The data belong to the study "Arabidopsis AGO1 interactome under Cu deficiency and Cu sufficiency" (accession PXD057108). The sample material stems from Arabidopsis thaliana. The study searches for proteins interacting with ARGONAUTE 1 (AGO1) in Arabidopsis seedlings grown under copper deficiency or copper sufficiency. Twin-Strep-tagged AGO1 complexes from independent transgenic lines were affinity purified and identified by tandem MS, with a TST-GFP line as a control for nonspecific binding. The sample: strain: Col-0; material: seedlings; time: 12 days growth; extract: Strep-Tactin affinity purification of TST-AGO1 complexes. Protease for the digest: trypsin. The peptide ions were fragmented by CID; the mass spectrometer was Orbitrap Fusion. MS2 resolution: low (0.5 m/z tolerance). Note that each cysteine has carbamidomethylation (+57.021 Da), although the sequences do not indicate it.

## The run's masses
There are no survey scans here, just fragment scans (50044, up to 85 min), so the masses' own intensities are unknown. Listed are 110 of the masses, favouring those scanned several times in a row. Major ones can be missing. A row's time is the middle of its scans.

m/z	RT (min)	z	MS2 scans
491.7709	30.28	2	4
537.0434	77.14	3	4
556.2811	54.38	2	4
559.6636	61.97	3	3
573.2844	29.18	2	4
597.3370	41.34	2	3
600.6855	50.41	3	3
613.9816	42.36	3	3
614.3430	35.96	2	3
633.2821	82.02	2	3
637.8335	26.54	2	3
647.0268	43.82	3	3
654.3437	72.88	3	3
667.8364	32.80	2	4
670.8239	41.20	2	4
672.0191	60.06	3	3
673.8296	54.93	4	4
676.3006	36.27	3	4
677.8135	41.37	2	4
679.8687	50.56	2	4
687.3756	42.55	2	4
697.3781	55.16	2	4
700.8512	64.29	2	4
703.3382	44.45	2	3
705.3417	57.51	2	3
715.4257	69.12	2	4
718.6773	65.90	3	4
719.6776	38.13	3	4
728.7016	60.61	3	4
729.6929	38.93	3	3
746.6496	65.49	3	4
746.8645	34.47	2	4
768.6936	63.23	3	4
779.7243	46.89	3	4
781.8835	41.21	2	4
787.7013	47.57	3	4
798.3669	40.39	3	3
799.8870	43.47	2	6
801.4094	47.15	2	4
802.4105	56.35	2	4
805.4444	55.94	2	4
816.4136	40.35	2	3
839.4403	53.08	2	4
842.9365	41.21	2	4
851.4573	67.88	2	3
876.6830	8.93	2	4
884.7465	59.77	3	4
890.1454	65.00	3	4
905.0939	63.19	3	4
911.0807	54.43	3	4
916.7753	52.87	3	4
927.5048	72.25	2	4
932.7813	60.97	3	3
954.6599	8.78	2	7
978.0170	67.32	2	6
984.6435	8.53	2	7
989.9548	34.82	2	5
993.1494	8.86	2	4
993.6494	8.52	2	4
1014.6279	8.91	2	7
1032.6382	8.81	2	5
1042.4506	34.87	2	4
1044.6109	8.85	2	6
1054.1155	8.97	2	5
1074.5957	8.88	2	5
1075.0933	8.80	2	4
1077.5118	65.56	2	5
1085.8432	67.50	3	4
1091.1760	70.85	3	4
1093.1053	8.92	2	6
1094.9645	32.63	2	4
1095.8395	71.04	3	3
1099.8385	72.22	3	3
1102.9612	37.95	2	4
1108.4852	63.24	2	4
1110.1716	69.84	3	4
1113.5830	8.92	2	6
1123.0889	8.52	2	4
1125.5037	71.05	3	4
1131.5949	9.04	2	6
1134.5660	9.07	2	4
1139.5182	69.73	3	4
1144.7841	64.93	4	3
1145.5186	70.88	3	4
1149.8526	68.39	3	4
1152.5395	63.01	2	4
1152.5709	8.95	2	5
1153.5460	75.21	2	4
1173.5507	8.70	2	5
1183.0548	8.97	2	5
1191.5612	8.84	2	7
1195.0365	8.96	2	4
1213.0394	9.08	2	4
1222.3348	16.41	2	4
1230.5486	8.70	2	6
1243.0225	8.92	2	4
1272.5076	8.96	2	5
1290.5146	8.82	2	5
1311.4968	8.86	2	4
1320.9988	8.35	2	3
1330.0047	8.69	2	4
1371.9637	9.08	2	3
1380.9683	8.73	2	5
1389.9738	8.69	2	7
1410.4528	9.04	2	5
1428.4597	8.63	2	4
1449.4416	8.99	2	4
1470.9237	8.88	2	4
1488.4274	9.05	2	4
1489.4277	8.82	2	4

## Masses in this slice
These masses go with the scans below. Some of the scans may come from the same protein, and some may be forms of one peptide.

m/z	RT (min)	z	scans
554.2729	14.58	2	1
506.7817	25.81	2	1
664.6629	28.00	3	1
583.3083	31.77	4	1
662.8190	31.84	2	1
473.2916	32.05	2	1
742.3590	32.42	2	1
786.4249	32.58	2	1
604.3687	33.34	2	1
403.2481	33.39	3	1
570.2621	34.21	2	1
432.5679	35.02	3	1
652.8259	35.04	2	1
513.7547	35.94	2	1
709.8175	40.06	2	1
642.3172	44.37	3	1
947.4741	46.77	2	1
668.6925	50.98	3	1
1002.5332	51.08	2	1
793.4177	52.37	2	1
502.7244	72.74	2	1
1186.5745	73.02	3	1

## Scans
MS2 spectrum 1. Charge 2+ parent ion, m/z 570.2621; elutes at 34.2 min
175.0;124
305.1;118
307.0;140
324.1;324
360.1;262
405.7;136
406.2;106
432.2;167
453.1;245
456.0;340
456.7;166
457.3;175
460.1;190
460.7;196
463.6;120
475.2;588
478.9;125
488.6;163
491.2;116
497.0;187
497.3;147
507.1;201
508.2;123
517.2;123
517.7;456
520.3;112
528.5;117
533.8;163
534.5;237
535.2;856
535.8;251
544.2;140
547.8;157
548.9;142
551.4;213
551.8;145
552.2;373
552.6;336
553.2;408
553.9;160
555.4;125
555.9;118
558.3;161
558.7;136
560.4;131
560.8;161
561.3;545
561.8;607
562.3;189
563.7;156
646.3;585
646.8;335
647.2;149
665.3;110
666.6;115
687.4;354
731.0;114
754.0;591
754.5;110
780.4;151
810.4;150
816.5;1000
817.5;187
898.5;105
Top candidate: YCELVDNAR, very strong, 99%
What each peak is:
175.0;124 "y1"
305.1;118 "?"
307.0;140 "?"
324.1;324 "b2"
360.1;262 "y3"
405.7;136 "?"
406.2;106 "?"
432.2;167 "?"
453.1;245 "b3"
456.0;340 "?"
456.7;166 "?"
457.3;175 "?"
460.1;190 "?"
460.7;196 "?"
463.6;120 "?"
475.2;588 "y4"
478.9;125 "?"
488.6;163 "?"
491.2;116 "?"
497.0;187 "?"
497.3;147 "?"
507.1;201 "?"
508.2;123 "?"
517.2;123 "?"
517.7;456 "?"
520.3;112 "?"
528.5;117 "?"
533.8;163 "?"
534.5;237 "?"
535.2;856 "?"
535.8;251 "?"
544.2;140 "?"
547.8;157 "?"
548.9;142 "?"
551.4;213 "?"
551.8;145 "?"
552.2;373 "?"
552.6;336 "?"
553.2;408 "?"
553.9;160 "?"
555.4;125 "?"
555.9;118 "?"
558.3;161 "?"
558.7;136 "?"
560.4;131 "?"
560.8;161 "?"
561.3;545 "p-18(2+)"
561.8;607 "?"
562.3;189 "?"
563.7;156 "?"
646.3;585 "?"
646.8;335 "?"
647.2;149 "?"
665.3;110 "b5"
666.6;115 "?"
687.4;354 "y6"
731.0;114 "?"
754.0;591 "?"
754.5;110 "?"
780.4;151 "?"
810.4;150 "?"
816.5;1000 "y7"
817.5;187 "y7 iso1"
898.5;105 "?"

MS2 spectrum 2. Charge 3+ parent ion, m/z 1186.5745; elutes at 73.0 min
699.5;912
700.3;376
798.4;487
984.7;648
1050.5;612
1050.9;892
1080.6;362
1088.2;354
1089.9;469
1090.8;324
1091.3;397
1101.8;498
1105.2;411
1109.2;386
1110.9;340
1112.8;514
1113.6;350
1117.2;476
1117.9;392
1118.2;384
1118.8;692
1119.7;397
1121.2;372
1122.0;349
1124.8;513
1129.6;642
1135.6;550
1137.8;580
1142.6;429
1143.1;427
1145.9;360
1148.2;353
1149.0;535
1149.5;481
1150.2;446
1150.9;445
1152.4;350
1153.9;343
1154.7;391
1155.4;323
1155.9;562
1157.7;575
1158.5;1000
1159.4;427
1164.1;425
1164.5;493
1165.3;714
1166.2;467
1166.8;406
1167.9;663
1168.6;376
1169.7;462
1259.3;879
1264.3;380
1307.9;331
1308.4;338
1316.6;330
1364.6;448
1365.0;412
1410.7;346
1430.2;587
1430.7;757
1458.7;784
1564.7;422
Top candidate: M(ox)PGEPRPAYLDGSAPGDFGFDPLGLGEVPANLER, strong, 85%
What each peak is:
699.5;912 "y6"
700.3;376 "?"
798.4;487 "y7"
984.7;648 "y9"
1050.5;612 "?"
1050.9;892 "y20(2+)"
1080.6;362 "?"
1088.2;354 "?"
1089.9;469 "?"
1090.8;324 "?"
1091.3;397 "?"
1101.8;498 "?"
1105.2;411 "?"
1109.2;386 "?"
1110.9;340 "?"
1112.8;514 "?"
1113.6;350 "?"
1117.2;476 "?"
1117.9;392 "?"
1118.2;384 "?"
1118.8;692 "?"
1119.7;397 "?"
1121.2;372 "?"
1122.0;349 "?"
1124.8;513 "?"
1129.6;642 "y22(2+)"
1135.6;550 "?"
1137.8;580 "?"
1142.6;429 "?"
1143.1;427 "?"
1145.9;360 "?"
1148.2;353 "?"
1149.0;535 "?"
1149.5;481 "?"
1150.2;446 "?"
1150.9;445 "?"
1152.4;350 "?"
1153.9;343 "?"
1154.7;391 "y11"
1155.4;323 "?"
1155.9;562 "?"
1157.7;575 "?"
1158.5;1000 "y23(2+)"
1159.4;427 "?"
1164.1;425 "?"
1164.5;493 "?"
1165.3;714 "?"
1166.2;467 "?"
1166.8;406 "?"
1167.9;663 "?"
1168.6;376 "?"
1169.7;462 "?"
1259.3;879 "?"
1264.3;380 "?"
1307.9;331 "?"
1308.4;338 "?"
1316.6;330 "?"
1364.6;448 "y13"
1365.0;412 "?"
1410.7;346 "?"
1430.2;587 "b28(2+)"
1430.7;757 "?"
1458.7;784 "b14"
1564.7;422 "y30(2+)"

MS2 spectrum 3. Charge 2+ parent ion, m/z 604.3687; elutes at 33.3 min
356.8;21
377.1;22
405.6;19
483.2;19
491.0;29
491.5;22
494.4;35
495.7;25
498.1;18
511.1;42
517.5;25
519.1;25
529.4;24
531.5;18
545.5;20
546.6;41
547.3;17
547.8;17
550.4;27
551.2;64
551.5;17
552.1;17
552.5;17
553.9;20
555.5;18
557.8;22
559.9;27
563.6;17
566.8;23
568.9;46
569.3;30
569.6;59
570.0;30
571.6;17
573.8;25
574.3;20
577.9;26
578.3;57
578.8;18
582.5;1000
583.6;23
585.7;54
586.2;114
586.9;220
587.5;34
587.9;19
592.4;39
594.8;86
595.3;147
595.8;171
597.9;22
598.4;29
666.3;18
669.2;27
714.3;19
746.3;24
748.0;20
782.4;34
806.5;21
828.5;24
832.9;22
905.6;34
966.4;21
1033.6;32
Top candidate: TPARLPVAVQR, strong, 90%
What each peak is:
356.8;21 "?"
377.1;22 "?"
405.6;19 "?"
483.2;19 "?"
491.0;29 "?"
491.5;22 "?"
494.4;35 "?"
495.7;25 "?"
498.1;18 "?"
511.1;42 "?"
517.5;25 "?"
519.1;25 "?"
529.4;24 "?"
531.5;18 "?"
545.5;20 "?"
546.6;41 "?"
547.3;17 "?"
547.8;17 "?"
550.4;27 "?"
551.2;64 "?"
551.5;17 "?"
552.1;17 "?"
552.5;17 "?"
553.9;20 "?"
555.5;18 "?"
557.8;22 "?"
559.9;27 "?"
563.6;17 "?"
566.8;23 "?"
568.9;46 "?"
569.3;30 "?"
569.6;59 "?"
570.0;30 "?"
571.6;17 "?"
573.8;25 "?"
574.3;20 "?"
577.9;26 "?"
578.3;57 "?"
578.8;18 "?"
582.5;1000 "?"
583.6;23 "?"
585.7;54 "?"
586.2;114 "?"
586.9;220 "?"
587.5;34 "?"
587.9;19 "?"
592.4;39 "?"
594.8;86 "?"
595.3;147 "p-18(2+)"
595.8;171 "?"
597.9;22 "?"
598.4;29 "?"
666.3;18 "?"
669.2;27 "?"
714.3;19 "?"
746.3;24 "?"
748.0;20 "?"
782.4;34 "y7"
806.5;21 "b8"
828.5;24 "?"
832.9;22 "?"
905.6;34 "b9"
966.4;21 "?"
1033.6;32 "b10"

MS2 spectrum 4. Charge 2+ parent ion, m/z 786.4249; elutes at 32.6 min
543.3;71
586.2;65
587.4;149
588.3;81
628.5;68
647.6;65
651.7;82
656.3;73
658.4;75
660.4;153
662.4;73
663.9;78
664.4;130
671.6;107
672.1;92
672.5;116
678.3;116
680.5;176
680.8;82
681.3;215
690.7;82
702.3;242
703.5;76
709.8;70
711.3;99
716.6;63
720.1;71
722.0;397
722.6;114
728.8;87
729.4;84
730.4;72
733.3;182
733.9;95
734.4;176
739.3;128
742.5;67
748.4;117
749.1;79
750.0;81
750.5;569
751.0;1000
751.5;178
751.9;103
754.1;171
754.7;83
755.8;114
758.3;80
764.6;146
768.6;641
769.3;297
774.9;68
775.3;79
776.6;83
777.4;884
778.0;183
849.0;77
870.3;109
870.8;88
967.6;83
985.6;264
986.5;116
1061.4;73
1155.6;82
Top candidate: EIRKEVDDAVAQAK, very strong, 99%
What each peak is:
543.3;71 "?"
586.2;65 "?"
587.4;149 "y6"
588.3;81 "?"
628.5;68 "a5"
647.6;65 "?"
651.7;82 "?"
656.3;73 "b5"
658.4;75 "?"
660.4;153 "?"
662.4;73 "?"
663.9;78 "?"
664.4;130 "?"
671.6;107 "?"
672.1;92 "?"
672.5;116 "?"
678.3;116 "?"
680.5;176 "?"
680.8;82 "?"
681.3;215 "?"
690.7;82 "?"
702.3;242 "y7"
703.5;76 "y7 iso1"
709.8;70 "?"
711.3;99 "?"
716.6;63 "?"
720.1;71 "?"
722.0;397 "y13(2+)"
722.6;114 "?"
728.8;87 "?"
729.4;84 "?"
730.4;72 "?"
733.3;182 "?"
733.9;95 "?"
734.4;176 "?"
739.3;128 "?"
742.5;67 "?"
748.4;117 "?"
749.1;79 "?"
750.0;81 "?"
750.5;569 "?"
751.0;1000 "?"
751.5;178 "?"
751.9;103 "?"
754.1;171 "?"
754.7;83 "?"
755.8;114 "?"
758.3;80 "?"
764.6;146 "?"
768.6;641 "?"
769.3;297 "?"
774.9;68 "?"
775.3;79 "?"
776.6;83 "?"
777.4;884 "p-18(2+)"
778.0;183 "?"
849.0;77 "?"
870.3;109 "b7"
870.8;88 "?"
967.6;83 "b8-18"
985.6;264 "b8"
986.5;116 "b8 iso1"
1061.4;73 "?"
1155.6;82 "b10"

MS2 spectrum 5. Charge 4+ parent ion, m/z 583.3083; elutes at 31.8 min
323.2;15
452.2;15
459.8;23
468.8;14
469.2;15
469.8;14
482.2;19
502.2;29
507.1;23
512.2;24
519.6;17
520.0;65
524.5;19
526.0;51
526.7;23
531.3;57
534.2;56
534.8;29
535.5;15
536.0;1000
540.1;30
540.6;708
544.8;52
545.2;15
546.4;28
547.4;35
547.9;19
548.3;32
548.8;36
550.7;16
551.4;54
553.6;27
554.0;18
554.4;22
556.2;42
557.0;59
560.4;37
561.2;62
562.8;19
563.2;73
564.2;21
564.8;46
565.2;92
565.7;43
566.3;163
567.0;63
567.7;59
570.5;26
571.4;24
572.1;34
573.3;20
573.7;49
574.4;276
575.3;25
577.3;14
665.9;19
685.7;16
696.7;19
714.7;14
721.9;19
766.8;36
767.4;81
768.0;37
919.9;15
Top candidate: no confident match

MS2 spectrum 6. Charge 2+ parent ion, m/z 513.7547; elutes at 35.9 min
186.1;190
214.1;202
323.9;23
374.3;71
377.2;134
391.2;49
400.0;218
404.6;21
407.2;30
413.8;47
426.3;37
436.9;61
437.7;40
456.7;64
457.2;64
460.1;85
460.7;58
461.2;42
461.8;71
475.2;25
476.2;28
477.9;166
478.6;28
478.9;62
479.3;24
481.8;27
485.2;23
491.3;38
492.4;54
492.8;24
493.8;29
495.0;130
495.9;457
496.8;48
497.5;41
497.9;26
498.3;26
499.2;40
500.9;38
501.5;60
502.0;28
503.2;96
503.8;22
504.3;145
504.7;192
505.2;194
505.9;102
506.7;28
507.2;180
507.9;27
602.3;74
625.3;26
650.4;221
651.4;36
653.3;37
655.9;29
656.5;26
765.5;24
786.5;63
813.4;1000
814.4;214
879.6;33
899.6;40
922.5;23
Top candidate: NVYFEQAR, very strong, 99%
What each peak is:
186.1;190 "a2"
214.1;202 "b2"
323.9;23 "?"
374.3;71 "y3"
377.2;134 "b3"
391.2;49 "?"
400.0;218 "?"
404.6;21 "?"
407.2;30 "?"
413.8;47 "?"
426.3;37 "?"
436.9;61 "?"
437.7;40 "?"
456.7;64 "?"
457.2;64 "?"
460.1;85 "?"
460.7;58 "?"
461.2;42 "?"
461.8;71 "?"
475.2;25 "?"
476.2;28 "?"
477.9;166 "?"
478.6;28 "?"
478.9;62 "?"
479.3;24 "?"
481.8;27 "?"
485.2;23 "?"
491.3;38 "?"
492.4;54 "?"
492.8;24 "?"
493.8;29 "?"
495.0;130 "?"
495.9;457 "?"
496.8;48 "?"
497.5;41 "?"
497.9;26 "?"
498.3;26 "?"
499.2;40 "?"
500.9;38 "?"
501.5;60 "?"
502.0;28 "?"
503.2;96 "y4"
503.8;22 "?"
504.3;145 "?"
504.7;192 "p-18(2+)"
505.2;194 "?"
505.9;102 "?"
506.7;28 "?"
507.2;180 "b4-17"
507.9;27 "?"
602.3;74 "?"
625.3;26 "a5"
650.4;221 "y5"
651.4;36 "y5 iso1"
653.3;37 "b5"
655.9;29 "?"
656.5;26 "?"
765.5;24 "?"
786.5;63 "?"
813.4;1000 "y6"
814.4;214 "y6 iso1"
879.6;33 "?"
899.6;40 "?"
922.5;23 "?"

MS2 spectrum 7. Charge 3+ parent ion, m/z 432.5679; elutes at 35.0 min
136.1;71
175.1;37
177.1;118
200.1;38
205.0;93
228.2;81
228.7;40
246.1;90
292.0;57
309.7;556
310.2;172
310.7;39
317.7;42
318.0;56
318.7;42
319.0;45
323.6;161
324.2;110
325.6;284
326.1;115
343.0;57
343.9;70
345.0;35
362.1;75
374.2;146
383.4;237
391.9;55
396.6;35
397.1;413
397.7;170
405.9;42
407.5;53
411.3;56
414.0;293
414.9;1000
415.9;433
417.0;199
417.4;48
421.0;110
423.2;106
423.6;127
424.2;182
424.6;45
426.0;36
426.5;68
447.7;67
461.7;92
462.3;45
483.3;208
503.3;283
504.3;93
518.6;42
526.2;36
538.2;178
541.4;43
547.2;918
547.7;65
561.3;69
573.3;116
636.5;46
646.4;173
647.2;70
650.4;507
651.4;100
Compared with scan 6, the neutral mass is about 269.19 Da heavier. Recurring here: that scan's y3, y4 and y5. Shifted by that mass: that scan's b2 to 483.3 (b4 here), b3 to 646.4 (b5 here).
Top candidate: LRNVYFEQAR, very strong, 99%
What each peak is:
136.1;71 "imm(Y)"
175.1;37 "y1"
177.1;118 "?"
200.1;38 "?"
205.0;93 "?"
228.2;81 "y2-18"
228.7;40 "?"
246.1;90 "y2"
292.0;57 "?"
309.7;556 "?"
310.2;172 "?"
310.7;39 "?"
317.7;42 "?"
318.0;56 "?"
318.7;42 "?"
319.0;45 "?"
323.6;161 "b5(2+)"
324.2;110 "?"
325.6;284 "y5(2+)"
326.1;115 "?"
343.0;57 "?"
343.9;70 "?"
345.0;35 "?"
362.1;75 "?"
374.2;146 "y3"
383.4;237 "?"
391.9;55 "?"
396.6;35 "?"
397.1;413 "b6(2+)"
397.7;170 "?"
405.9;42 "?"
407.5;53 "?"
411.3;56 "?"
414.0;293 "?"
414.9;1000 "?"
415.9;433 "?"
417.0;199 "?"
417.4;48 "?"
421.0;110 "?"
423.2;106 "?"
423.6;127 "?"
424.2;182 "?"
424.6;45 "?"
426.0;36 "?"
426.5;68 "?"
447.7;67 "?"
461.7;92 "b7(2+)"
462.3;45 "?"
483.3;208 "b4"
503.3;283 "y4"
504.3;93 "y4 iso1"
518.6;42 "?"
526.2;36 "?"
538.2;178 "?"
541.4;43 "?"
547.2;918 "?"
547.7;65 "?"
561.3;69 "b9(2+)"
573.3;116 "?"
636.5;46 "?"
646.4;173 "b5"
647.2;70 "?"
650.4;507 "y5"
651.4;100 "y5 iso1"

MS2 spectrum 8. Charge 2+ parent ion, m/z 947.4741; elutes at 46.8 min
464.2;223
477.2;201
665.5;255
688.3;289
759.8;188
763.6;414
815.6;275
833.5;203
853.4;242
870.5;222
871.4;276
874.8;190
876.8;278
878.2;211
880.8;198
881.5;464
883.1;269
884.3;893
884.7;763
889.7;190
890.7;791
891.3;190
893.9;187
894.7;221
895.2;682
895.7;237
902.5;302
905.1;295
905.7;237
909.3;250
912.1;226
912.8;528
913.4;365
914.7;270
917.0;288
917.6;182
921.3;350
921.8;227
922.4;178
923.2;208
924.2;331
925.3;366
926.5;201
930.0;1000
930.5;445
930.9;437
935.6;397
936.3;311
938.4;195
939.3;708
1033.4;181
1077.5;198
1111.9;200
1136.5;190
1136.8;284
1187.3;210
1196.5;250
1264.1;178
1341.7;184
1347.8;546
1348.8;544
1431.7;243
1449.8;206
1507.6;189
Top candidate: CATITPDEGRVTEFGLK, strong, 90%
What each peak is:
464.2;223 "y4"
477.2;201 "?"
665.5;255 "?"
688.3;289 "?"
759.8;188 "?"
763.6;414 "?"
815.6;275 "?"
833.5;203 "?"
853.4;242 "?"
870.5;222 "b8-18"
871.4;276 "?"
874.8;190 "?"
876.8;278 "?"
878.2;211 "?"
880.8;198 "?"
881.5;464 "?"
883.1;269 "?"
884.3;893 "?"
884.7;763 "?"
889.7;190 "?"
890.7;791 "?"
891.3;190 "?"
893.9;187 "?"
894.7;221 "?"
895.2;682 "?"
895.7;237 "?"
902.5;302 "?"
905.1;295 "?"
905.7;237 "?"
909.3;250 "?"
912.1;226 "?"
912.8;528 "?"
913.4;365 "?"
914.7;270 "?"
917.0;288 "?"
917.6;182 "?"
921.3;350 "?"
921.8;227 "?"
922.4;178 "?"
923.2;208 "?"
924.2;331 "?"
925.3;366 "?"
926.5;201 "?"
930.0;1000 "?"
930.5;445 "?"
930.9;437 "?"
935.6;397 "?"
936.3;311 "?"
938.4;195 "p-18(2+)"
939.3;708 "p-17(2+)"
1033.4;181 "?"
1077.5;198 "?"
1111.9;200 "?"
1136.5;190 "?"
1136.8;284 "?"
1187.3;210 "?"
1196.5;250 "?"
1264.1;178 "?"
1341.7;184 "?"
1347.8;546 "y12"
1348.8;544 "y12 iso1"
1431.7;243 "y13-17"
1449.8;206 "?"
1507.6;189 "?"

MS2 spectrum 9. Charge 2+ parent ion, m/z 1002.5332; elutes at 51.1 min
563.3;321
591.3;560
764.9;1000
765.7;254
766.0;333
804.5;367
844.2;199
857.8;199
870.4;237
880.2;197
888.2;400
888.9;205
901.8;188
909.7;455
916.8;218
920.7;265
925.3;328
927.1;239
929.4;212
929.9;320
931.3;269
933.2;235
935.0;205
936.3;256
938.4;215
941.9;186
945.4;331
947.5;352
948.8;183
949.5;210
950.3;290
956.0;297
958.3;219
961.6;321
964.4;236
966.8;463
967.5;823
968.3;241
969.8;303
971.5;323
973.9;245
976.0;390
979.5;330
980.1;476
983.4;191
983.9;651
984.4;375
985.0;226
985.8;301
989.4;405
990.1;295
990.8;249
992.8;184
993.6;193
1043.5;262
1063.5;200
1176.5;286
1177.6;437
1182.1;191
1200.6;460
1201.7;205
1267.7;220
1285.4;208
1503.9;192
Top candidate: RGDYVPGLKVDGMDALAVK, strong, 90%
What each peak is:
563.3;321 "?"
591.3;560 "b5"
764.9;1000 "?"
765.7;254 "?"
766.0;333 "?"
804.5;367 "y8"
844.2;199 "?"
857.8;199 "?"
870.4;237 "?"
880.2;197 "b17(2+)"
888.2;400 "?"
888.9;205 "?"
901.8;188 "?"
909.7;455 "?"
916.8;218 "?"
920.7;265 "?"
925.3;328 "?"
927.1;239 "?"
929.4;212 "?"
929.9;320 "?"
931.3;269 "?"
933.2;235 "?"
935.0;205 "?"
936.3;256 "?"
938.4;215 "?"
941.9;186 "?"
945.4;331 "?"
947.5;352 "?"
948.8;183 "?"
949.5;210 "?"
950.3;290 "?"
956.0;297 "?"
958.3;219 "?"
961.6;321 "?"
964.4;236 "?"
966.8;463 "?"
967.5;823 "?"
968.3;241 "?"
969.8;303 "?"
971.5;323 "?"
973.9;245 "?"
976.0;390 "?"
979.5;330 "?"
980.1;476 "?"
983.4;191 "?"
983.9;651 "?"
984.4;375 "?"
985.0;226 "?"
985.8;301 "?"
989.4;405 "?"
990.1;295 "?"
990.8;249 "?"
992.8;184 "?"
993.6;193 "p-18(2+)"
1043.5;262 "?"
1063.5;200 "?"
1176.5;286 "?"
1177.6;437 "?"
1182.1;191 "?"
1200.6;460 "b11"
1201.7;205 "b11 iso1"
1267.7;220 "?"
1285.4;208 "?"
1503.9;192 "b14"

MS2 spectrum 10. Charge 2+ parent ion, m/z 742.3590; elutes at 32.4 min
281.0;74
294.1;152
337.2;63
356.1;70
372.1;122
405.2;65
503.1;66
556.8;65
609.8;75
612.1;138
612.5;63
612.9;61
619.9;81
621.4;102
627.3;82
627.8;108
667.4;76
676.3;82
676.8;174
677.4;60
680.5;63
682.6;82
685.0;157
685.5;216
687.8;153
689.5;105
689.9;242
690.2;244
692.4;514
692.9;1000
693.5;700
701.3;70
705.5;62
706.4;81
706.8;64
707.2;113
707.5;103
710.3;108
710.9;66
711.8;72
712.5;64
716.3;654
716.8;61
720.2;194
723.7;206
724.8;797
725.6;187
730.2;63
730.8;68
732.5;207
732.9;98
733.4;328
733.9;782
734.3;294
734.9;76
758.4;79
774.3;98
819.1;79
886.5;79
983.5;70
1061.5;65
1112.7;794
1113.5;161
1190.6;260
Top candidate: NQEPEKAYTEFK, very strong, 99%
What each peak is:
281.0;74 "?"
294.1;152 "y2"
337.2;63 "?"
356.1;70 "?"
372.1;122 "b3"
405.2;65 "y3-18"
503.1;66 "?"
556.8;65 "y9(2+)"
609.8;75 "?"
612.1;138 "?"
612.5;63 "?"
612.9;61 "?"
619.9;81 "?"
621.4;102 "y10(2+)"
627.3;82 "?"
627.8;108 "?"
667.4;76 "?"
676.3;82 "?"
676.8;174 "?"
677.4;60 "?"
680.5;63 "?"
682.6;82 "?"
685.0;157 "?"
685.5;216 "y11(2+)"
687.8;153 "?"
689.5;105 "?"
689.9;242 "?"
690.2;244 "?"
692.4;514 "?"
692.9;1000 "?"
693.5;700 "?"
701.3;70 "?"
705.5;62 "?"
706.4;81 "?"
706.8;64 "?"
707.2;113 "?"
707.5;103 "?"
710.3;108 "?"
710.9;66 "?"
711.8;72 "?"
712.5;64 "?"
716.3;654 "?"
716.8;61 "?"
720.2;194 "?"
723.7;206 "?"
724.8;797 "?"
725.6;187 "?"
730.2;63 "?"
730.8;68 "?"
732.5;207 "?"
732.9;98 "?"
733.4;328 "?"
733.9;782 "p-18(2+)"
734.3;294 "?"
734.9;76 "?"
758.4;79 "y6"
774.3;98 "?"
819.1;79 "?"
886.5;79 "y7"
983.5;70 "?"
1061.5;65 "b9"
1112.7;794 "y9"
1113.5;161 "y9 iso1"
1190.6;260 "b10"

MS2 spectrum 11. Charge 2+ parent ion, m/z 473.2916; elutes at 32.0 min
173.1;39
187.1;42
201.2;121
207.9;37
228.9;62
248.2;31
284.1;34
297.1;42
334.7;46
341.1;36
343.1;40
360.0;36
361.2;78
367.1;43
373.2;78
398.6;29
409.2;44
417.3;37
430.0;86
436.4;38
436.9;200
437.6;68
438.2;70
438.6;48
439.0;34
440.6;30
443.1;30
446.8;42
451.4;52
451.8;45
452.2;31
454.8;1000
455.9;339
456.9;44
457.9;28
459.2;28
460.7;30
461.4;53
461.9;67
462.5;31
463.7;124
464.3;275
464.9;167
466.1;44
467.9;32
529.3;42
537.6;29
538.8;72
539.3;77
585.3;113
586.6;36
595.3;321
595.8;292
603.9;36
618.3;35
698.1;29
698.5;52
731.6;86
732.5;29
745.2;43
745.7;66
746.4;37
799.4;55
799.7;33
Top candidate: TVLRDLTK, weak, 45%
What each peak is:
173.1;39 "a2"
187.1;42 "?"
201.2;121 "b2"
207.9;37 "?"
228.9;62 "?"
248.2;31 "y2"
284.1;34 "?"
297.1;42 "?"
334.7;46 "?"
341.1;36 "?"
343.1;40 "?"
360.0;36 "?"
361.2;78 "y3"
367.1;43 "?"
373.2;78 "?"
398.6;29 "?"
409.2;44 "?"
417.3;37 "?"
430.0;86 "?"
436.4;38 "?"
436.9;200 "?"
437.6;68 "?"
438.2;70 "?"
438.6;48 "?"
439.0;34 "?"
440.6;30 "?"
443.1;30 "?"
446.8;42 "?"
451.4;52 "?"
451.8;45 "?"
452.2;31 "?"
454.8;1000 "?"
455.9;339 "?"
456.9;44 "?"
457.9;28 "?"
459.2;28 "y4-17"
460.7;30 "?"
461.4;53 "?"
461.9;67 "?"
462.5;31 "?"
463.7;124 "?"
464.3;275 "p-18(2+)"
464.9;167 "?"
466.1;44 "?"
467.9;32 "?"
529.3;42 "?"
537.6;29 "?"
538.8;72 "?"
539.3;77 "?"
585.3;113 "b5"
586.6;36 "?"
595.3;321 "?"
595.8;292 "?"
603.9;36 "?"
618.3;35 "?"
698.1;29 "?"
698.5;52 "b6"
731.6;86 "?"
732.5;29 "?"
745.2;43 "?"
745.7;66 "?"
746.4;37 "?"
799.4;55 "b7"
799.7;33 "?"

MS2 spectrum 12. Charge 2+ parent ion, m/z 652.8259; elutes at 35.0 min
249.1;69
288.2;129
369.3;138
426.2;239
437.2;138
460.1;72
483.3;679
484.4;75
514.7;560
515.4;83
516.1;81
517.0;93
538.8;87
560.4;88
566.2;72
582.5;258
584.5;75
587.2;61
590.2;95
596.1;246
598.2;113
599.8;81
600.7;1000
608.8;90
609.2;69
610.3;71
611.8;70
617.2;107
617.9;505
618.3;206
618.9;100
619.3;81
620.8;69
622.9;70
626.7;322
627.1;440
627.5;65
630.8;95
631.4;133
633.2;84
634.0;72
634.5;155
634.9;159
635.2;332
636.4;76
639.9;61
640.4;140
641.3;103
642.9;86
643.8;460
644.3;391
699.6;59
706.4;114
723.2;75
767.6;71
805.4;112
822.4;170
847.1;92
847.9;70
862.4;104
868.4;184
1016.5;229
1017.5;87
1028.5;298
Top candidate: LYCTNAVGGPPR, very strong, 99%
What each peak is:
249.1;69 "a2"
288.2;129 "?"
369.3;138 "y3"
426.2;239 "y4"
437.2;138 "b3"
460.1;72 "?"
483.3;679 "y5"
484.4;75 "y5 iso1"
514.7;560 "y10(2+)"
515.4;83 "?"
516.1;81 "?"
517.0;93 "?"
538.8;87 "?"
560.4;88 "?"
566.2;72 "?"
582.5;258 "y6"
584.5;75 "?"
587.2;61 "?"
590.2;95 "?"
596.1;246 "?"
598.2;113 "?"
599.8;81 "?"
600.7;1000 "?"
608.8;90 "?"
609.2;69 "?"
610.3;71 "?"
611.8;70 "?"
617.2;107 "?"
617.9;505 "?"
618.3;206 "?"
618.9;100 "?"
619.3;81 "?"
620.8;69 "?"
622.9;70 "?"
626.7;322 "?"
627.1;440 "?"
627.5;65 "?"
630.8;95 "?"
631.4;133 "?"
633.2;84 "?"
634.0;72 "?"
634.5;155 "?"
634.9;159 "?"
635.2;332 "b5-17"
636.4;76 "?"
639.9;61 "?"
640.4;140 "?"
641.3;103 "?"
642.9;86 "?"
643.8;460 "p-18(2+)"
644.3;391 "?"
699.6;59 "?"
706.4;114 "b6-17"
723.2;75 "b6"
767.6;71 "y8"
805.4;112 "b7-17"
822.4;170 "b7"
847.1;92 "?"
847.9;70 "?"
862.4;104 "b8-17"
868.4;184 "y9"
1016.5;229 "b10-17"
1017.5;87 "b10-17 iso1"
1028.5;298 "y10"

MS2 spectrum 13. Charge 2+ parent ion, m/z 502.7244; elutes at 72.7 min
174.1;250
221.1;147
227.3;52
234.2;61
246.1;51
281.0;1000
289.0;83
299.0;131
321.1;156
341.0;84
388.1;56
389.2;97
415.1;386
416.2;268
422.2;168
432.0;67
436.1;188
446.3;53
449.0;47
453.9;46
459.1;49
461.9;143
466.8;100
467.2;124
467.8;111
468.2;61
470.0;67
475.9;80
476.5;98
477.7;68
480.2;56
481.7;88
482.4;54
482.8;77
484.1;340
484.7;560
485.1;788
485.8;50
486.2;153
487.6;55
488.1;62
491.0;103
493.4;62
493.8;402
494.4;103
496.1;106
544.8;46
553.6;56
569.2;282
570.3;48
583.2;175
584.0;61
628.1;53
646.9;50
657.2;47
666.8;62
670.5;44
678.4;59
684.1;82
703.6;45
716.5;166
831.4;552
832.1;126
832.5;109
Top candidate: (ac)-MDFFTSSK, very strong, 99%
What each peak is:
174.1;250 "b1"
221.1;147 "?"
227.3;52 "?"
234.2;61 "y2"
246.1;51 "?"
281.0;1000 "?"
289.0;83 "b2"
299.0;131 "?"
321.1;156 "y3"
341.0;84 "?"
388.1;56 "?"
389.2;97 "?"
415.1;386 "?"
416.2;268 "?"
422.2;168 "y4"
432.0;67 "?"
436.1;188 "b3"
446.3;53 "?"
449.0;47 "?"
453.9;46 "?"
459.1;49 "?"
461.9;143 "?"
466.8;100 "?"
467.2;124 "?"
467.8;111 "?"
468.2;61 "?"
470.0;67 "?"
475.9;80 "?"
476.5;98 "?"
477.7;68 "?"
480.2;56 "?"
481.7;88 "?"
482.4;54 "?"
482.8;77 "?"
484.1;340 "?"
484.7;560 "?"
485.1;788 "?"
485.8;50 "?"
486.2;153 "?"
487.6;55 "?"
488.1;62 "?"
491.0;103 "?"
493.4;62 "?"
493.8;402 "p-18(2+)"
494.4;103 "?"
496.1;106 "?"
544.8;46 "?"
553.6;56 "?"
569.2;282 "y5"
570.3;48 "y5 iso1"
583.2;175 "b4"
584.0;61 "b4 iso1"
628.1;53 "?"
646.9;50 "?"
657.2;47 "?"
666.8;62 "?"
670.5;44 "?"
678.4;59 "?"
684.1;82 "b5"
703.6;45 "?"
716.5;166 "y6"
831.4;552 "y7"
832.1;126 "?"
832.5;109 "?"

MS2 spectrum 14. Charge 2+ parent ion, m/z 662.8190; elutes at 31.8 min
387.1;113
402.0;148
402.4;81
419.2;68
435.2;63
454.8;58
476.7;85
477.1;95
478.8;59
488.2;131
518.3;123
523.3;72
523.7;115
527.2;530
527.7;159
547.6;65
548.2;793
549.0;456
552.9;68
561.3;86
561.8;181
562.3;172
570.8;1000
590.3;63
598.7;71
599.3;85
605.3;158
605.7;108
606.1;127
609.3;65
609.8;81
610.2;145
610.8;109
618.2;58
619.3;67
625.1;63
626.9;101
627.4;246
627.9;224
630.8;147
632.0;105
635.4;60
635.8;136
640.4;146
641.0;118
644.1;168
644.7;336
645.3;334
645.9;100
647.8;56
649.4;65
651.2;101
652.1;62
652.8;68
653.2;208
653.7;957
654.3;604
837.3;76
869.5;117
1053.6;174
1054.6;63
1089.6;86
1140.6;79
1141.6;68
Top candidate: SPSPSPFHTPDR, very strong, 99%
What each peak is:
387.1;113 "y3"
402.0;148 "?"
402.4;81 "?"
419.2;68 "?"
435.2;63 "y7(2+)"
454.8;58 "?"
476.7;85 "?"
477.1;95 "?"
478.8;59 "y8(2+)"
488.2;131 "y4"
518.3;123 "b10(2+) or y9-18(2+)"
523.3;72 "?"
523.7;115 "?"
527.2;530 "y9(2+)"
527.7;159 "?"
547.6;65 "?"
548.2;793 "?"
549.0;456 "?"
552.9;68 "?"
561.3;86 "?"
561.8;181 "?"
562.3;172 "?"
570.8;1000 "y10(2+)"
590.3;63 "?"
598.7;71 "?"
599.3;85 "?"
605.3;158 "?"
605.7;108 "?"
606.1;127 "?"
609.3;65 "?"
609.8;81 "?"
610.2;145 "?"
610.8;109 "?"
618.2;58 "?"
619.3;67 "y11(2+)"
625.1;63 "?"
626.9;101 "?"
627.4;246 "?"
627.9;224 "?"
630.8;147 "?"
632.0;105 "?"
635.4;60 "?"
635.8;136 "?"
640.4;146 "?"
641.0;118 "?"
644.1;168 "?"
644.7;336 "?"
645.3;334 "?"
645.9;100 "?"
647.8;56 "?"
649.4;65 "?"
651.2;101 "?"
652.1;62 "?"
652.8;68 "?"
653.2;208 "?"
653.7;957 "p-18(2+)"
654.3;604 "?"
837.3;76 "b8"
869.5;117 "y7"
1053.6;174 "y9"
1054.6;63 "y9 iso1"
1089.6;86 "?"
1140.6;79 "y10"
1141.6;68 "y10 iso1"

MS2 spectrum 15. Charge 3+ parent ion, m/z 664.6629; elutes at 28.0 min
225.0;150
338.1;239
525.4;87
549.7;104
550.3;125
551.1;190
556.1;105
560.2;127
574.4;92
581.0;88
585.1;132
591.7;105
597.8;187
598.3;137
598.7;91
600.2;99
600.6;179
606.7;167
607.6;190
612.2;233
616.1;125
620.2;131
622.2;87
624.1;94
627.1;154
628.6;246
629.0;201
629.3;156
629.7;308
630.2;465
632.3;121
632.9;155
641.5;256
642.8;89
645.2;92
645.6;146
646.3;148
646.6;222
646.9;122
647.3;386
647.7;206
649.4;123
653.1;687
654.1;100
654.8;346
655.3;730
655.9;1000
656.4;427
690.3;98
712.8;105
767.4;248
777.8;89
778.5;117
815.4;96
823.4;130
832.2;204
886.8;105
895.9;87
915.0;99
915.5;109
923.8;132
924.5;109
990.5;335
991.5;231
Top candidate: NSEGASMDTPIPQSSKSKK, moderate, 75%
What each peak is:
225.0;150 "?"
338.1;239 "?"
525.4;87 "?"
549.7;104 "?"
550.3;125 "y10(2+)"
551.1;190 "?"
556.1;105 "?"
560.2;127 "?"
574.4;92 "?"
581.0;88 "?"
585.1;132 "?"
591.7;105 "?"
597.8;187 "?"
598.3;137 "?"
598.7;91 "?"
600.2;99 "?"
600.6;179 "?"
606.7;167 "?"
607.6;190 "?"
612.2;233 "?"
616.1;125 "?"
620.2;131 "?"
622.2;87 "?"
624.1;94 "?"
627.1;154 "?"
628.6;246 "?"
629.0;201 "?"
629.3;156 "?"
629.7;308 "?"
630.2;465 "?"
632.3;121 "?"
632.9;155 "?"
641.5;256 "?"
642.8;89 "?"
645.2;92 "?"
645.6;146 "?"
646.3;148 "?"
646.6;222 "?"
646.9;122 "?"
647.3;386 "?"
647.7;206 "?"
649.4;123 "?"
653.1;687 "?"
654.1;100 "?"
654.8;346 "?"
655.3;730 "?"
655.9;1000 "b13-18(2+)"
656.4;427 "?"
690.3;98 "?"
712.8;105 "?"
767.4;248 "y14(2+)"
777.8;89 "?"
778.5;117 "?"
815.4;96 "?"
823.4;130 "?"
832.2;204 "?"
886.8;105 "?"
895.9;87 "y17(2+)"
915.0;99 "?"
915.5;109 "?"
923.8;132 "b18(2+)"
924.5;109 "?"
990.5;335 "b10"
991.5;231 "b10 iso1"

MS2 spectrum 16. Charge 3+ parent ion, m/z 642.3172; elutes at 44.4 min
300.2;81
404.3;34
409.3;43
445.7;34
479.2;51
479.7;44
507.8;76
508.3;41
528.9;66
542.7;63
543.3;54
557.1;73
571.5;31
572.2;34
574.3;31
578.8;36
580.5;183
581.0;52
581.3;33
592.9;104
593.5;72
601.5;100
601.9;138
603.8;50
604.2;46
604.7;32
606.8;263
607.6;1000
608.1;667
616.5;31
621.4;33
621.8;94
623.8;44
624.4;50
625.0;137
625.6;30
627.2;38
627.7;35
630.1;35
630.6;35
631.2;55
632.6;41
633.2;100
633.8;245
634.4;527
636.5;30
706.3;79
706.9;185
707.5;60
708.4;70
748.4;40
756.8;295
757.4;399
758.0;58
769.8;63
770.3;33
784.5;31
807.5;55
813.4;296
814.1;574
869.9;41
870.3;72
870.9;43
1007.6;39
Top candidate: DAIITSYRDHCTFIGR, strong, 90%
What each peak is:
300.2;81 "b3"
404.3;34 "?"
409.3;43 "?"
445.7;34 "?"
479.2;51 "?"
479.7;44 "?"
507.8;76 "?"
508.3;41 "?"
528.9;66 "?"
542.7;63 "?"
543.3;54 "?"
557.1;73 "?"
571.5;31 "?"
572.2;34 "?"
574.3;31 "?"
578.8;36 "?"
580.5;183 "y14(3+)"
581.0;52 "?"
581.3;33 "?"
592.9;104 "?"
593.5;72 "y5"
601.5;100 "b6"
601.9;138 "?"
603.8;50 "?"
604.2;46 "?"
604.7;32 "?"
606.8;263 "?"
607.6;1000 "?"
608.1;667 "?"
616.5;31 "?"
621.4;33 "?"
621.8;94 "?"
623.8;44 "?"
624.4;50 "?"
625.0;137 "?"
625.6;30 "?"
627.2;38 "?"
627.7;35 "?"
630.1;35 "?"
630.6;35 "?"
631.2;55 "?"
632.6;41 "?"
633.2;100 "?"
633.8;245 "?"
634.4;527 "?"
636.5;30 "?"
706.3;79 "?"
706.9;185 "?"
707.5;60 "?"
708.4;70 "?"
748.4;40 "?"
756.8;295 "y12(2+)"
757.4;399 "?"
758.0;58 "?"
769.8;63 "?"
770.3;33 "?"
784.5;31 "?"
807.5;55 "?"
813.4;296 "y13(2+)"
814.1;574 "?"
869.9;41 "?"
870.3;72 "?"
870.9;43 "?"
1007.6;39 "?"

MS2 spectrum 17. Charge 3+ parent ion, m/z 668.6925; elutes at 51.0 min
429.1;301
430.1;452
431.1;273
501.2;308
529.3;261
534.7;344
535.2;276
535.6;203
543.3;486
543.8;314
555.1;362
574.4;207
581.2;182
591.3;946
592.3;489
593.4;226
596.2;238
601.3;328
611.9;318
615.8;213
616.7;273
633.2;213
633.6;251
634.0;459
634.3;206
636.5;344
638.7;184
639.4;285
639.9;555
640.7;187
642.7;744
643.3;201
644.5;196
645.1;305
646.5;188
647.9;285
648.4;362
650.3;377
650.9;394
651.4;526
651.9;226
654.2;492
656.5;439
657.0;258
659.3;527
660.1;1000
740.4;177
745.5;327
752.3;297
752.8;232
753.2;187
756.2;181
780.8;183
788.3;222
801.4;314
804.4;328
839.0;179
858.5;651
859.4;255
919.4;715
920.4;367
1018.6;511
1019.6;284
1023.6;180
Top candidate: RGDYVPGLKVDGMDALAVK, very strong, 99%
What each peak is:
429.1;301 "?"
430.1;452 "?"
431.1;273 "?"
501.2;308 "y5"
529.3;261 "?"
534.7;344 "?"
535.2;276 "?"
535.6;203 "?"
543.3;486 "b10(2+)"
543.8;314 "?"
555.1;362 "?"
574.4;207 "?"
581.2;182 "?"
591.3;946 "b5"
592.3;489 "b5 iso1"
593.4;226 "?"
596.2;238 "?"
601.3;328 "b11(2+)"
611.9;318 "?"
615.8;213 "?"
616.7;273 "?"
633.2;213 "?"
633.6;251 "?"
634.0;459 "?"
634.3;206 "?"
636.5;344 "?"
638.7;184 "?"
639.4;285 "?"
639.9;555 "?"
640.7;187 "?"
642.7;744 "?"
643.3;201 "?"
644.5;196 "?"
645.1;305 "?"
646.5;188 "?"
647.9;285 "?"
648.4;362 "?"
650.3;377 "?"
650.9;394 "?"
651.4;526 "?"
651.9;226 "?"
654.2;492 "?"
656.5;439 "?"
657.0;258 "?"
659.3;527 "y13(2+)"
660.1;1000 "?"
740.4;177 "?"
745.5;327 "?"
752.3;297 "b14(2+)"
752.8;232 "?"
753.2;187 "?"
756.2;181 "?"
780.8;183 "?"
788.3;222 "?"
801.4;314 "?"
804.4;328 "y8"
839.0;179 "?"
858.5;651 "b8"
859.4;255 "b8 iso1"
919.4;715 "y9"
920.4;367 "y9 iso1"
1018.6;511 "y10"
1019.6;284 "y10 iso1"
1023.6;180 "?"

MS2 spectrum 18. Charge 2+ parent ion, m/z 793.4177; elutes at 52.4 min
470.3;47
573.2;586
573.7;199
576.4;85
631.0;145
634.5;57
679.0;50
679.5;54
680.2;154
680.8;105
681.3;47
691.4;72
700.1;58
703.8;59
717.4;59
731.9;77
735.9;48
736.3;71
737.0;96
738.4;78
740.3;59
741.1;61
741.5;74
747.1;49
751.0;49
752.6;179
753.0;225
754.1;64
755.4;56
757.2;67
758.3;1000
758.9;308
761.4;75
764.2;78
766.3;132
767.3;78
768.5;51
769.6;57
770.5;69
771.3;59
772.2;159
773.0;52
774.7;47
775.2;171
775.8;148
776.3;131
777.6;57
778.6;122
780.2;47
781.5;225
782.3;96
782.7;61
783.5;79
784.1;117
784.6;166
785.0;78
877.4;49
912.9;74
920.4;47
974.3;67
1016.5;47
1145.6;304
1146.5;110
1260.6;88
Top candidate: LLVDPEDIDCLKR, very strong, 99%
What each peak is:
470.3;47 "?"
573.2;586 "y9(2+)"
573.7;199 "?"
576.4;85 "y4"
631.0;145 "y10(2+)"
634.5;57 "?"
679.0;50 "?"
679.5;54 "?"
680.2;154 "y11(2+)"
680.8;105 "?"
681.3;47 "?"
691.4;72 "y5"
700.1;58 "?"
703.8;59 "?"
717.4;59 "?"
731.9;77 "?"
735.9;48 "?"
736.3;71 "?"
737.0;96 "y12(2+)"
738.4;78 "?"
740.3;59 "?"
741.1;61 "?"
741.5;74 "?"
747.1;49 "?"
751.0;49 "?"
752.6;179 "?"
753.0;225 "?"
754.1;64 "?"
755.4;56 "?"
757.2;67 "?"
758.3;1000 "?"
758.9;308 "?"
761.4;75 "?"
764.2;78 "?"
766.3;132 "?"
767.3;78 "?"
768.5;51 "?"
769.6;57 "?"
770.5;69 "?"
771.3;59 "?"
772.2;159 "?"
773.0;52 "?"
774.7;47 "?"
775.2;171 "?"
775.8;148 "?"
776.3;131 "?"
777.6;57 "?"
778.6;122 "?"
780.2;47 "?"
781.5;225 "?"
782.3;96 "?"
782.7;61 "?"
783.5;79 "?"
784.1;117 "?"
784.6;166 "p-18(2+)"
785.0;78 "?"
877.4;49 "b8-18"
912.9;74 "?"
920.4;47 "?"
974.3;67 "?"
1016.5;47 "?"
1145.6;304 "y9"
1146.5;110 "y9 iso1"
1260.6;88 "y10"

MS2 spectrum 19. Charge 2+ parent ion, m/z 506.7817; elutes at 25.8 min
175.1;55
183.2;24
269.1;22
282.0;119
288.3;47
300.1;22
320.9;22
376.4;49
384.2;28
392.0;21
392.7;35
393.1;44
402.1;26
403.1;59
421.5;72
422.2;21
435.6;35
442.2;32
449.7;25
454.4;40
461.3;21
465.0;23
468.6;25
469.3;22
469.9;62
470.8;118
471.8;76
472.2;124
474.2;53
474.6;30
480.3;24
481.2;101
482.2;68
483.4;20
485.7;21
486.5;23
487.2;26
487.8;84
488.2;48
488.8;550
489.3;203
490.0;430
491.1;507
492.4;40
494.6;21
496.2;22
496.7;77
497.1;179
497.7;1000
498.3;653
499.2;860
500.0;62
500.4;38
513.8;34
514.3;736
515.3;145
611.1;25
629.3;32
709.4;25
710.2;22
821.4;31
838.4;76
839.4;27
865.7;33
Top candidate: QVRDPIER, very strong, 99%
What each peak is:
175.1;55 "y1"
183.2;24 "?"
269.1;22 "?"
282.0;119 "?"
288.3;47 "?"
300.1;22 "?"
320.9;22 "?"
376.4;49 "?"
384.2;28 "b3"
392.0;21 "?"
392.7;35 "?"
393.1;44 "?"
402.1;26 "?"
403.1;59 "?"
421.5;72 "?"
422.2;21 "?"
435.6;35 "?"
442.2;32 "?"
449.7;25 "?"
454.4;40 "?"
461.3;21 "?"
465.0;23 "?"
468.6;25 "?"
469.3;22 "?"
469.9;62 "?"
470.8;118 "?"
471.8;76 "?"
472.2;124 "?"
474.2;53 "?"
474.6;30 "?"
480.3;24 "?"
481.2;101 "b4-18"
482.2;68 "?"
483.4;20 "?"
485.7;21 "?"
486.5;23 "?"
487.2;26 "?"
487.8;84 "?"
488.2;48 "?"
488.8;550 "?"
489.3;203 "?"
490.0;430 "?"
491.1;507 "?"
492.4;40 "?"
494.6;21 "?"
496.2;22 "?"
496.7;77 "?"
497.1;179 "?"
497.7;1000 "p-18(2+)"
498.3;653 "?"
499.2;860 "b4"
500.0;62 "b4 iso1"
500.4;38 "?"
513.8;34 "?"
514.3;736 "y4"
515.3;145 "y4 iso1"
611.1;25 "?"
629.3;32 "y5"
709.4;25 "b6"
710.2;22 "?"
821.4;31 "b7-17"
838.4;76 "b7"
839.4;27 "b7 iso1"
865.7;33 "?"

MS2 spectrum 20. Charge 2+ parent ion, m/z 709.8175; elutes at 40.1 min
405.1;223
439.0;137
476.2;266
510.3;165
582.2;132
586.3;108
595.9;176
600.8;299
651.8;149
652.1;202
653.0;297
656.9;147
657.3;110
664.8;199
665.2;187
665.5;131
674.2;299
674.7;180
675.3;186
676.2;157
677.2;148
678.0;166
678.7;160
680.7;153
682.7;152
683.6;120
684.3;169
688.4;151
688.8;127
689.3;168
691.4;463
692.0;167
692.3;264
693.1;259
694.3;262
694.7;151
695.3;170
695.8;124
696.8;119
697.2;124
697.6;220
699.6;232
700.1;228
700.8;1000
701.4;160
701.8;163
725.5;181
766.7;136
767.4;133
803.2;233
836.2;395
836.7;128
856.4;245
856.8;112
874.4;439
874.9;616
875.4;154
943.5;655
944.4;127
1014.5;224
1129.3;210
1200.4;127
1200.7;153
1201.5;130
Top candidate: AFADASMNTAYEK, very strong, 99%
What each peak is:
405.1;223 "b4"
439.0;137 "?"
476.2;266 "b5"
510.3;165 "y4"
582.2;132 "?"
586.3;108 "?"
595.9;176 "?"
600.8;299 "y11(2+)"
651.8;149 "?"
652.1;202 "?"
653.0;297 "?"
656.9;147 "?"
657.3;110 "?"
664.8;199 "?"
665.2;187 "?"
665.5;131 "?"
674.2;299 "?"
674.7;180 "?"
675.3;186 "?"
676.2;157 "?"
677.2;148 "?"
678.0;166 "?"
678.7;160 "?"
680.7;153 "?"
682.7;152 "?"
683.6;120 "?"
684.3;169 "?"
688.4;151 "?"
688.8;127 "?"
689.3;168 "?"
691.4;463 "?"
692.0;167 "?"
692.3;264 "?"
693.1;259 "?"
694.3;262 "b7"
694.7;151 "?"
695.3;170 "?"
695.8;124 "?"
696.8;119 "?"
697.2;124 "?"
697.6;220 "?"
699.6;232 "?"
700.1;228 "?"
700.8;1000 "p-18(2+)"
701.4;160 "?"
701.8;163 "?"
725.5;181 "y6"
766.7;136 "?"
767.4;133 "?"
803.2;233 "?"
836.2;395 "?"
836.7;128 "?"
856.4;245 "y7"
856.8;112 "?"
874.4;439 "?"
874.9;616 "?"
875.4;154 "?"
943.5;655 "y8"
944.4;127 "y8 iso1"
1014.5;224 "y9"
1129.3;210 "?"
1200.4;127 "?"
1200.7;153 "?"
1201.5;130 "?"

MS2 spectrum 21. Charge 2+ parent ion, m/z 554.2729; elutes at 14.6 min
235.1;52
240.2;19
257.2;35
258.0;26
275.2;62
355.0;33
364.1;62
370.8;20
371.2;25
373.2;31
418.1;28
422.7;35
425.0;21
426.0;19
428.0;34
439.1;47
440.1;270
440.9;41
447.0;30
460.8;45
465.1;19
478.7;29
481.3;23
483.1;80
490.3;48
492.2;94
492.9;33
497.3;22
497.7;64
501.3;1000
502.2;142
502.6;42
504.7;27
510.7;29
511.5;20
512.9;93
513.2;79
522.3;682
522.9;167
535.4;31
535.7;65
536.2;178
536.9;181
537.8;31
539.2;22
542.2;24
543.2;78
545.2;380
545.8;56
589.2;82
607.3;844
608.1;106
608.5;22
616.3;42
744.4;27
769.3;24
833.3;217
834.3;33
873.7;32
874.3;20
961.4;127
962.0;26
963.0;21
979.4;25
Top candidate: SM(ox)EKDPEKK, very strong, 99%
What each peak is:
235.1;52 "b2"
240.2;19 "?"
257.2;35 "y2-18"
258.0;26 "?"
275.2;62 "y2"
355.0;33 "?"
364.1;62 "b3"
370.8;20 "?"
371.2;25 "?"
373.2;31 "?"
418.1;28 "?"
422.7;35 "?"
425.0;21 "?"
426.0;19 "?"
428.0;34 "?"
439.1;47 "?"
440.1;270 "?"
440.9;41 "?"
447.0;30 "?"
460.8;45 "?"
465.1;19 "?"
478.7;29 "?"
481.3;23 "?"
483.1;80 "?"
490.3;48 "?"
492.2;94 "b4"
492.9;33 "?"
497.3;22 "?"
497.7;64 "?"
501.3;1000 "y4"
502.2;142 "y4 iso1"
502.6;42 "?"
504.7;27 "?"
510.7;29 "?"
511.5;20 "?"
512.9;93 "?"
513.2;79 "?"
522.3;682 "?"
522.9;167 "?"
535.4;31 "?"
535.7;65 "?"
536.2;178 "?"
536.9;181 "?"
537.8;31 "?"
539.2;22 "?"
542.2;24 "?"
543.2;78 "?"
545.2;380 "p-18(2+)"
545.8;56 "?"
589.2;82 "b5-18"
607.3;844 "b5"
608.1;106 "b5 iso1"
608.5;22 "?"
616.3;42 "y5"
744.4;27 "y6"
769.3;24 "?"
833.3;217 "b7"
834.3;33 "b7 iso1"
873.7;32 "?"
874.3;20 "?"
961.4;127 "b8"
962.0;26 "?"
963.0;21 "?"
979.4;25 "?"

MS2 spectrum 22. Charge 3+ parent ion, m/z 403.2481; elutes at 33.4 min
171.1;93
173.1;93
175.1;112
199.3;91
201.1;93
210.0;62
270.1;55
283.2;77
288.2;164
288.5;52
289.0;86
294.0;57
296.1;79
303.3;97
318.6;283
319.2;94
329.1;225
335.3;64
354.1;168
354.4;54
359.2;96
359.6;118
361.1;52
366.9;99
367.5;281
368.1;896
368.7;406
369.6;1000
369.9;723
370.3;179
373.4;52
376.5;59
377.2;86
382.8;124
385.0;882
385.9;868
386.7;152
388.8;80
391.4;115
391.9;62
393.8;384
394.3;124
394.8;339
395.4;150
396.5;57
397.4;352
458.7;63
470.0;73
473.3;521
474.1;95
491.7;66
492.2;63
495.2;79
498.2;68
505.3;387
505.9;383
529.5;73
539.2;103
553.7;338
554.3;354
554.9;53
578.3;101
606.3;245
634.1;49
Top candidate: TPARLPVAVQR, very strong, 99%
What each peak is:
171.1;93 "a2"
173.1;93 "?"
175.1;112 "y1"
199.3;91 "b2"
201.1;93 "?"
210.0;62 "?"
270.1;55 "?"
283.2;77 "?"
288.2;164 "?"
288.5;52 "?"
289.0;86 "?"
294.0;57 "?"
296.1;79 "?"
303.3;97 "y2"
318.6;283 "b6(2+)"
319.2;94 "?"
329.1;225 "?"
335.3;64 "y6(2+)"
354.1;168 "?"
354.4;54 "?"
359.2;96 "?"
359.6;118 "?"
361.1;52 "?"
366.9;99 "?"
367.5;281 "?"
368.1;896 "b7(2+)"
368.7;406 "?"
369.6;1000 "y10(3+)"
369.9;723 "?"
370.3;179 "?"
373.4;52 "?"
376.5;59 "?"
377.2;86 "?"
382.8;124 "?"
385.0;882 "?"
385.9;868 "?"
386.7;152 "?"
388.8;80 "?"
391.4;115 "?"
391.9;62 "y7(2+)"
393.8;384 "?"
394.3;124 "?"
394.8;339 "?"
395.4;150 "?"
396.5;57 "?"
397.4;352 "p-18(3+)"
458.7;63 "?"
470.0;73 "y8(2+)"
473.3;521 "y4"
474.1;95 "y4 iso1"
491.7;66 "?"
492.2;63 "?"
495.2;79 "?"
498.2;68 "?"
505.3;387 "y9(2+)"
505.9;383 "?"
529.5;73 "?"
539.2;103 "b5"
553.7;338 "?"
554.3;354 "y10(2+)"
554.9;53 "?"
578.3;101 "?"
606.3;245 "?"
634.1;49 "?"

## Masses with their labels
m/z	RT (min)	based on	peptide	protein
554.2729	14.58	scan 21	SM(ox)EKDPEKK	LHCA1
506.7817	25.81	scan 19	QVRDPIER	IAR4
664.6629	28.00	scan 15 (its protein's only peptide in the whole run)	NSEGASMDTPIPQSSKSKK (uncertain)	PDS5E, if the peptide is right (rests on one peptide)
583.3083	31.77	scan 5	no label	-
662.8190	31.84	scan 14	SPSPSPFHTPDR	Phospholipase-like protein (PEARLI 4) family protein (A0A1P8B5D8)
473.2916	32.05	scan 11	TVLRDLTK (only a guess)	Phospholipase-like protein (PEARLI 4) family protein (A0A1P8B5D8), if the peptide is right
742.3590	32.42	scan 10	NQEPEKAYTEFK	FLU
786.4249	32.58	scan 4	EIRKEVDDAVAQAK	IAR4
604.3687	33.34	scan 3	TPARLPVAVQR	CID7
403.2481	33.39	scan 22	TPARLPVAVQR	CID7
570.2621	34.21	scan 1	YCELVDNAR	NADKC
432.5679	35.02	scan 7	LRNVYFEQAR	CID7
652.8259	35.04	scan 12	LYCTNAVGGPPR	NADKC
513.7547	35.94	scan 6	NVYFEQAR	CID7
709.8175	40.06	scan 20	AFADASMNTAYEK	CICDH
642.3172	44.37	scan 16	DAIITSYRDHCTFIGR	IAR4
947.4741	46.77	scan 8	CATITPDEGRVTEFGLK	CICDH
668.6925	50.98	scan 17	RGDYVPGLKVDGMDALAVK	IAR4
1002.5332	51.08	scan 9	RGDYVPGLKVDGMDALAVK	IAR4
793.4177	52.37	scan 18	LLVDPEDIDCLKR	NADKC
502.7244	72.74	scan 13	(ac)-MDFFTSSK	Phospholipase-like protein (PEARLI 4) family protein (A0A1P8B5D8)
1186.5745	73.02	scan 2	M(ox)PGEPRPAYLDGSAPGDFGFDPLGLGEVPANLER	LHCA1

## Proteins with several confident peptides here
- Scans 1, 12 and 18: 3 peptides of Calmodulin calcium-dependent NAD kinase (NADKC, Q0WUY1). These scans cover residues 433-453 and 464-476 of its 534 residues.
- Scans 2 and 21: 2 peptides of Chlorophyll a-b binding protein 6, chloroplastic (LHCA1, Q01667). These scans cover residues 49-82 and 157-165 of its 241 residues.
- Scans 3, 6, 7 and 22: 3 peptides of Polyadenylate-binding protein-interacting protein 7 (CID7, O64843). These scans cover residues 421-430 and 534-544 of its 567 residues.
- Scans 4, 9, 16, 17 and 19: 4 peptides of Pyruvate dehydrogenase E1 component subunit alpha-2, mitochondrial (IAR4, Q8H1Y0). These scans cover residues 114-129, 249-267, 315-322 and 344-357 of its 393 residues.
- Scans 8 and 20: 2 peptides of Cytosolic isocitrate dehydrogenase [NADP] (CICDH, Q9SRZ6). These scans cover residues 75-91 and 191-203 of its 410 residues.
- Scans 13 and 14: 2 peptides of Phospholipase-like protein (PEARLI 4) family protein (At4g38550, A0A1P8B5D8). These scans cover residues 1-8 and 160-171 of its 649 residues. Scan 11 may belong here too.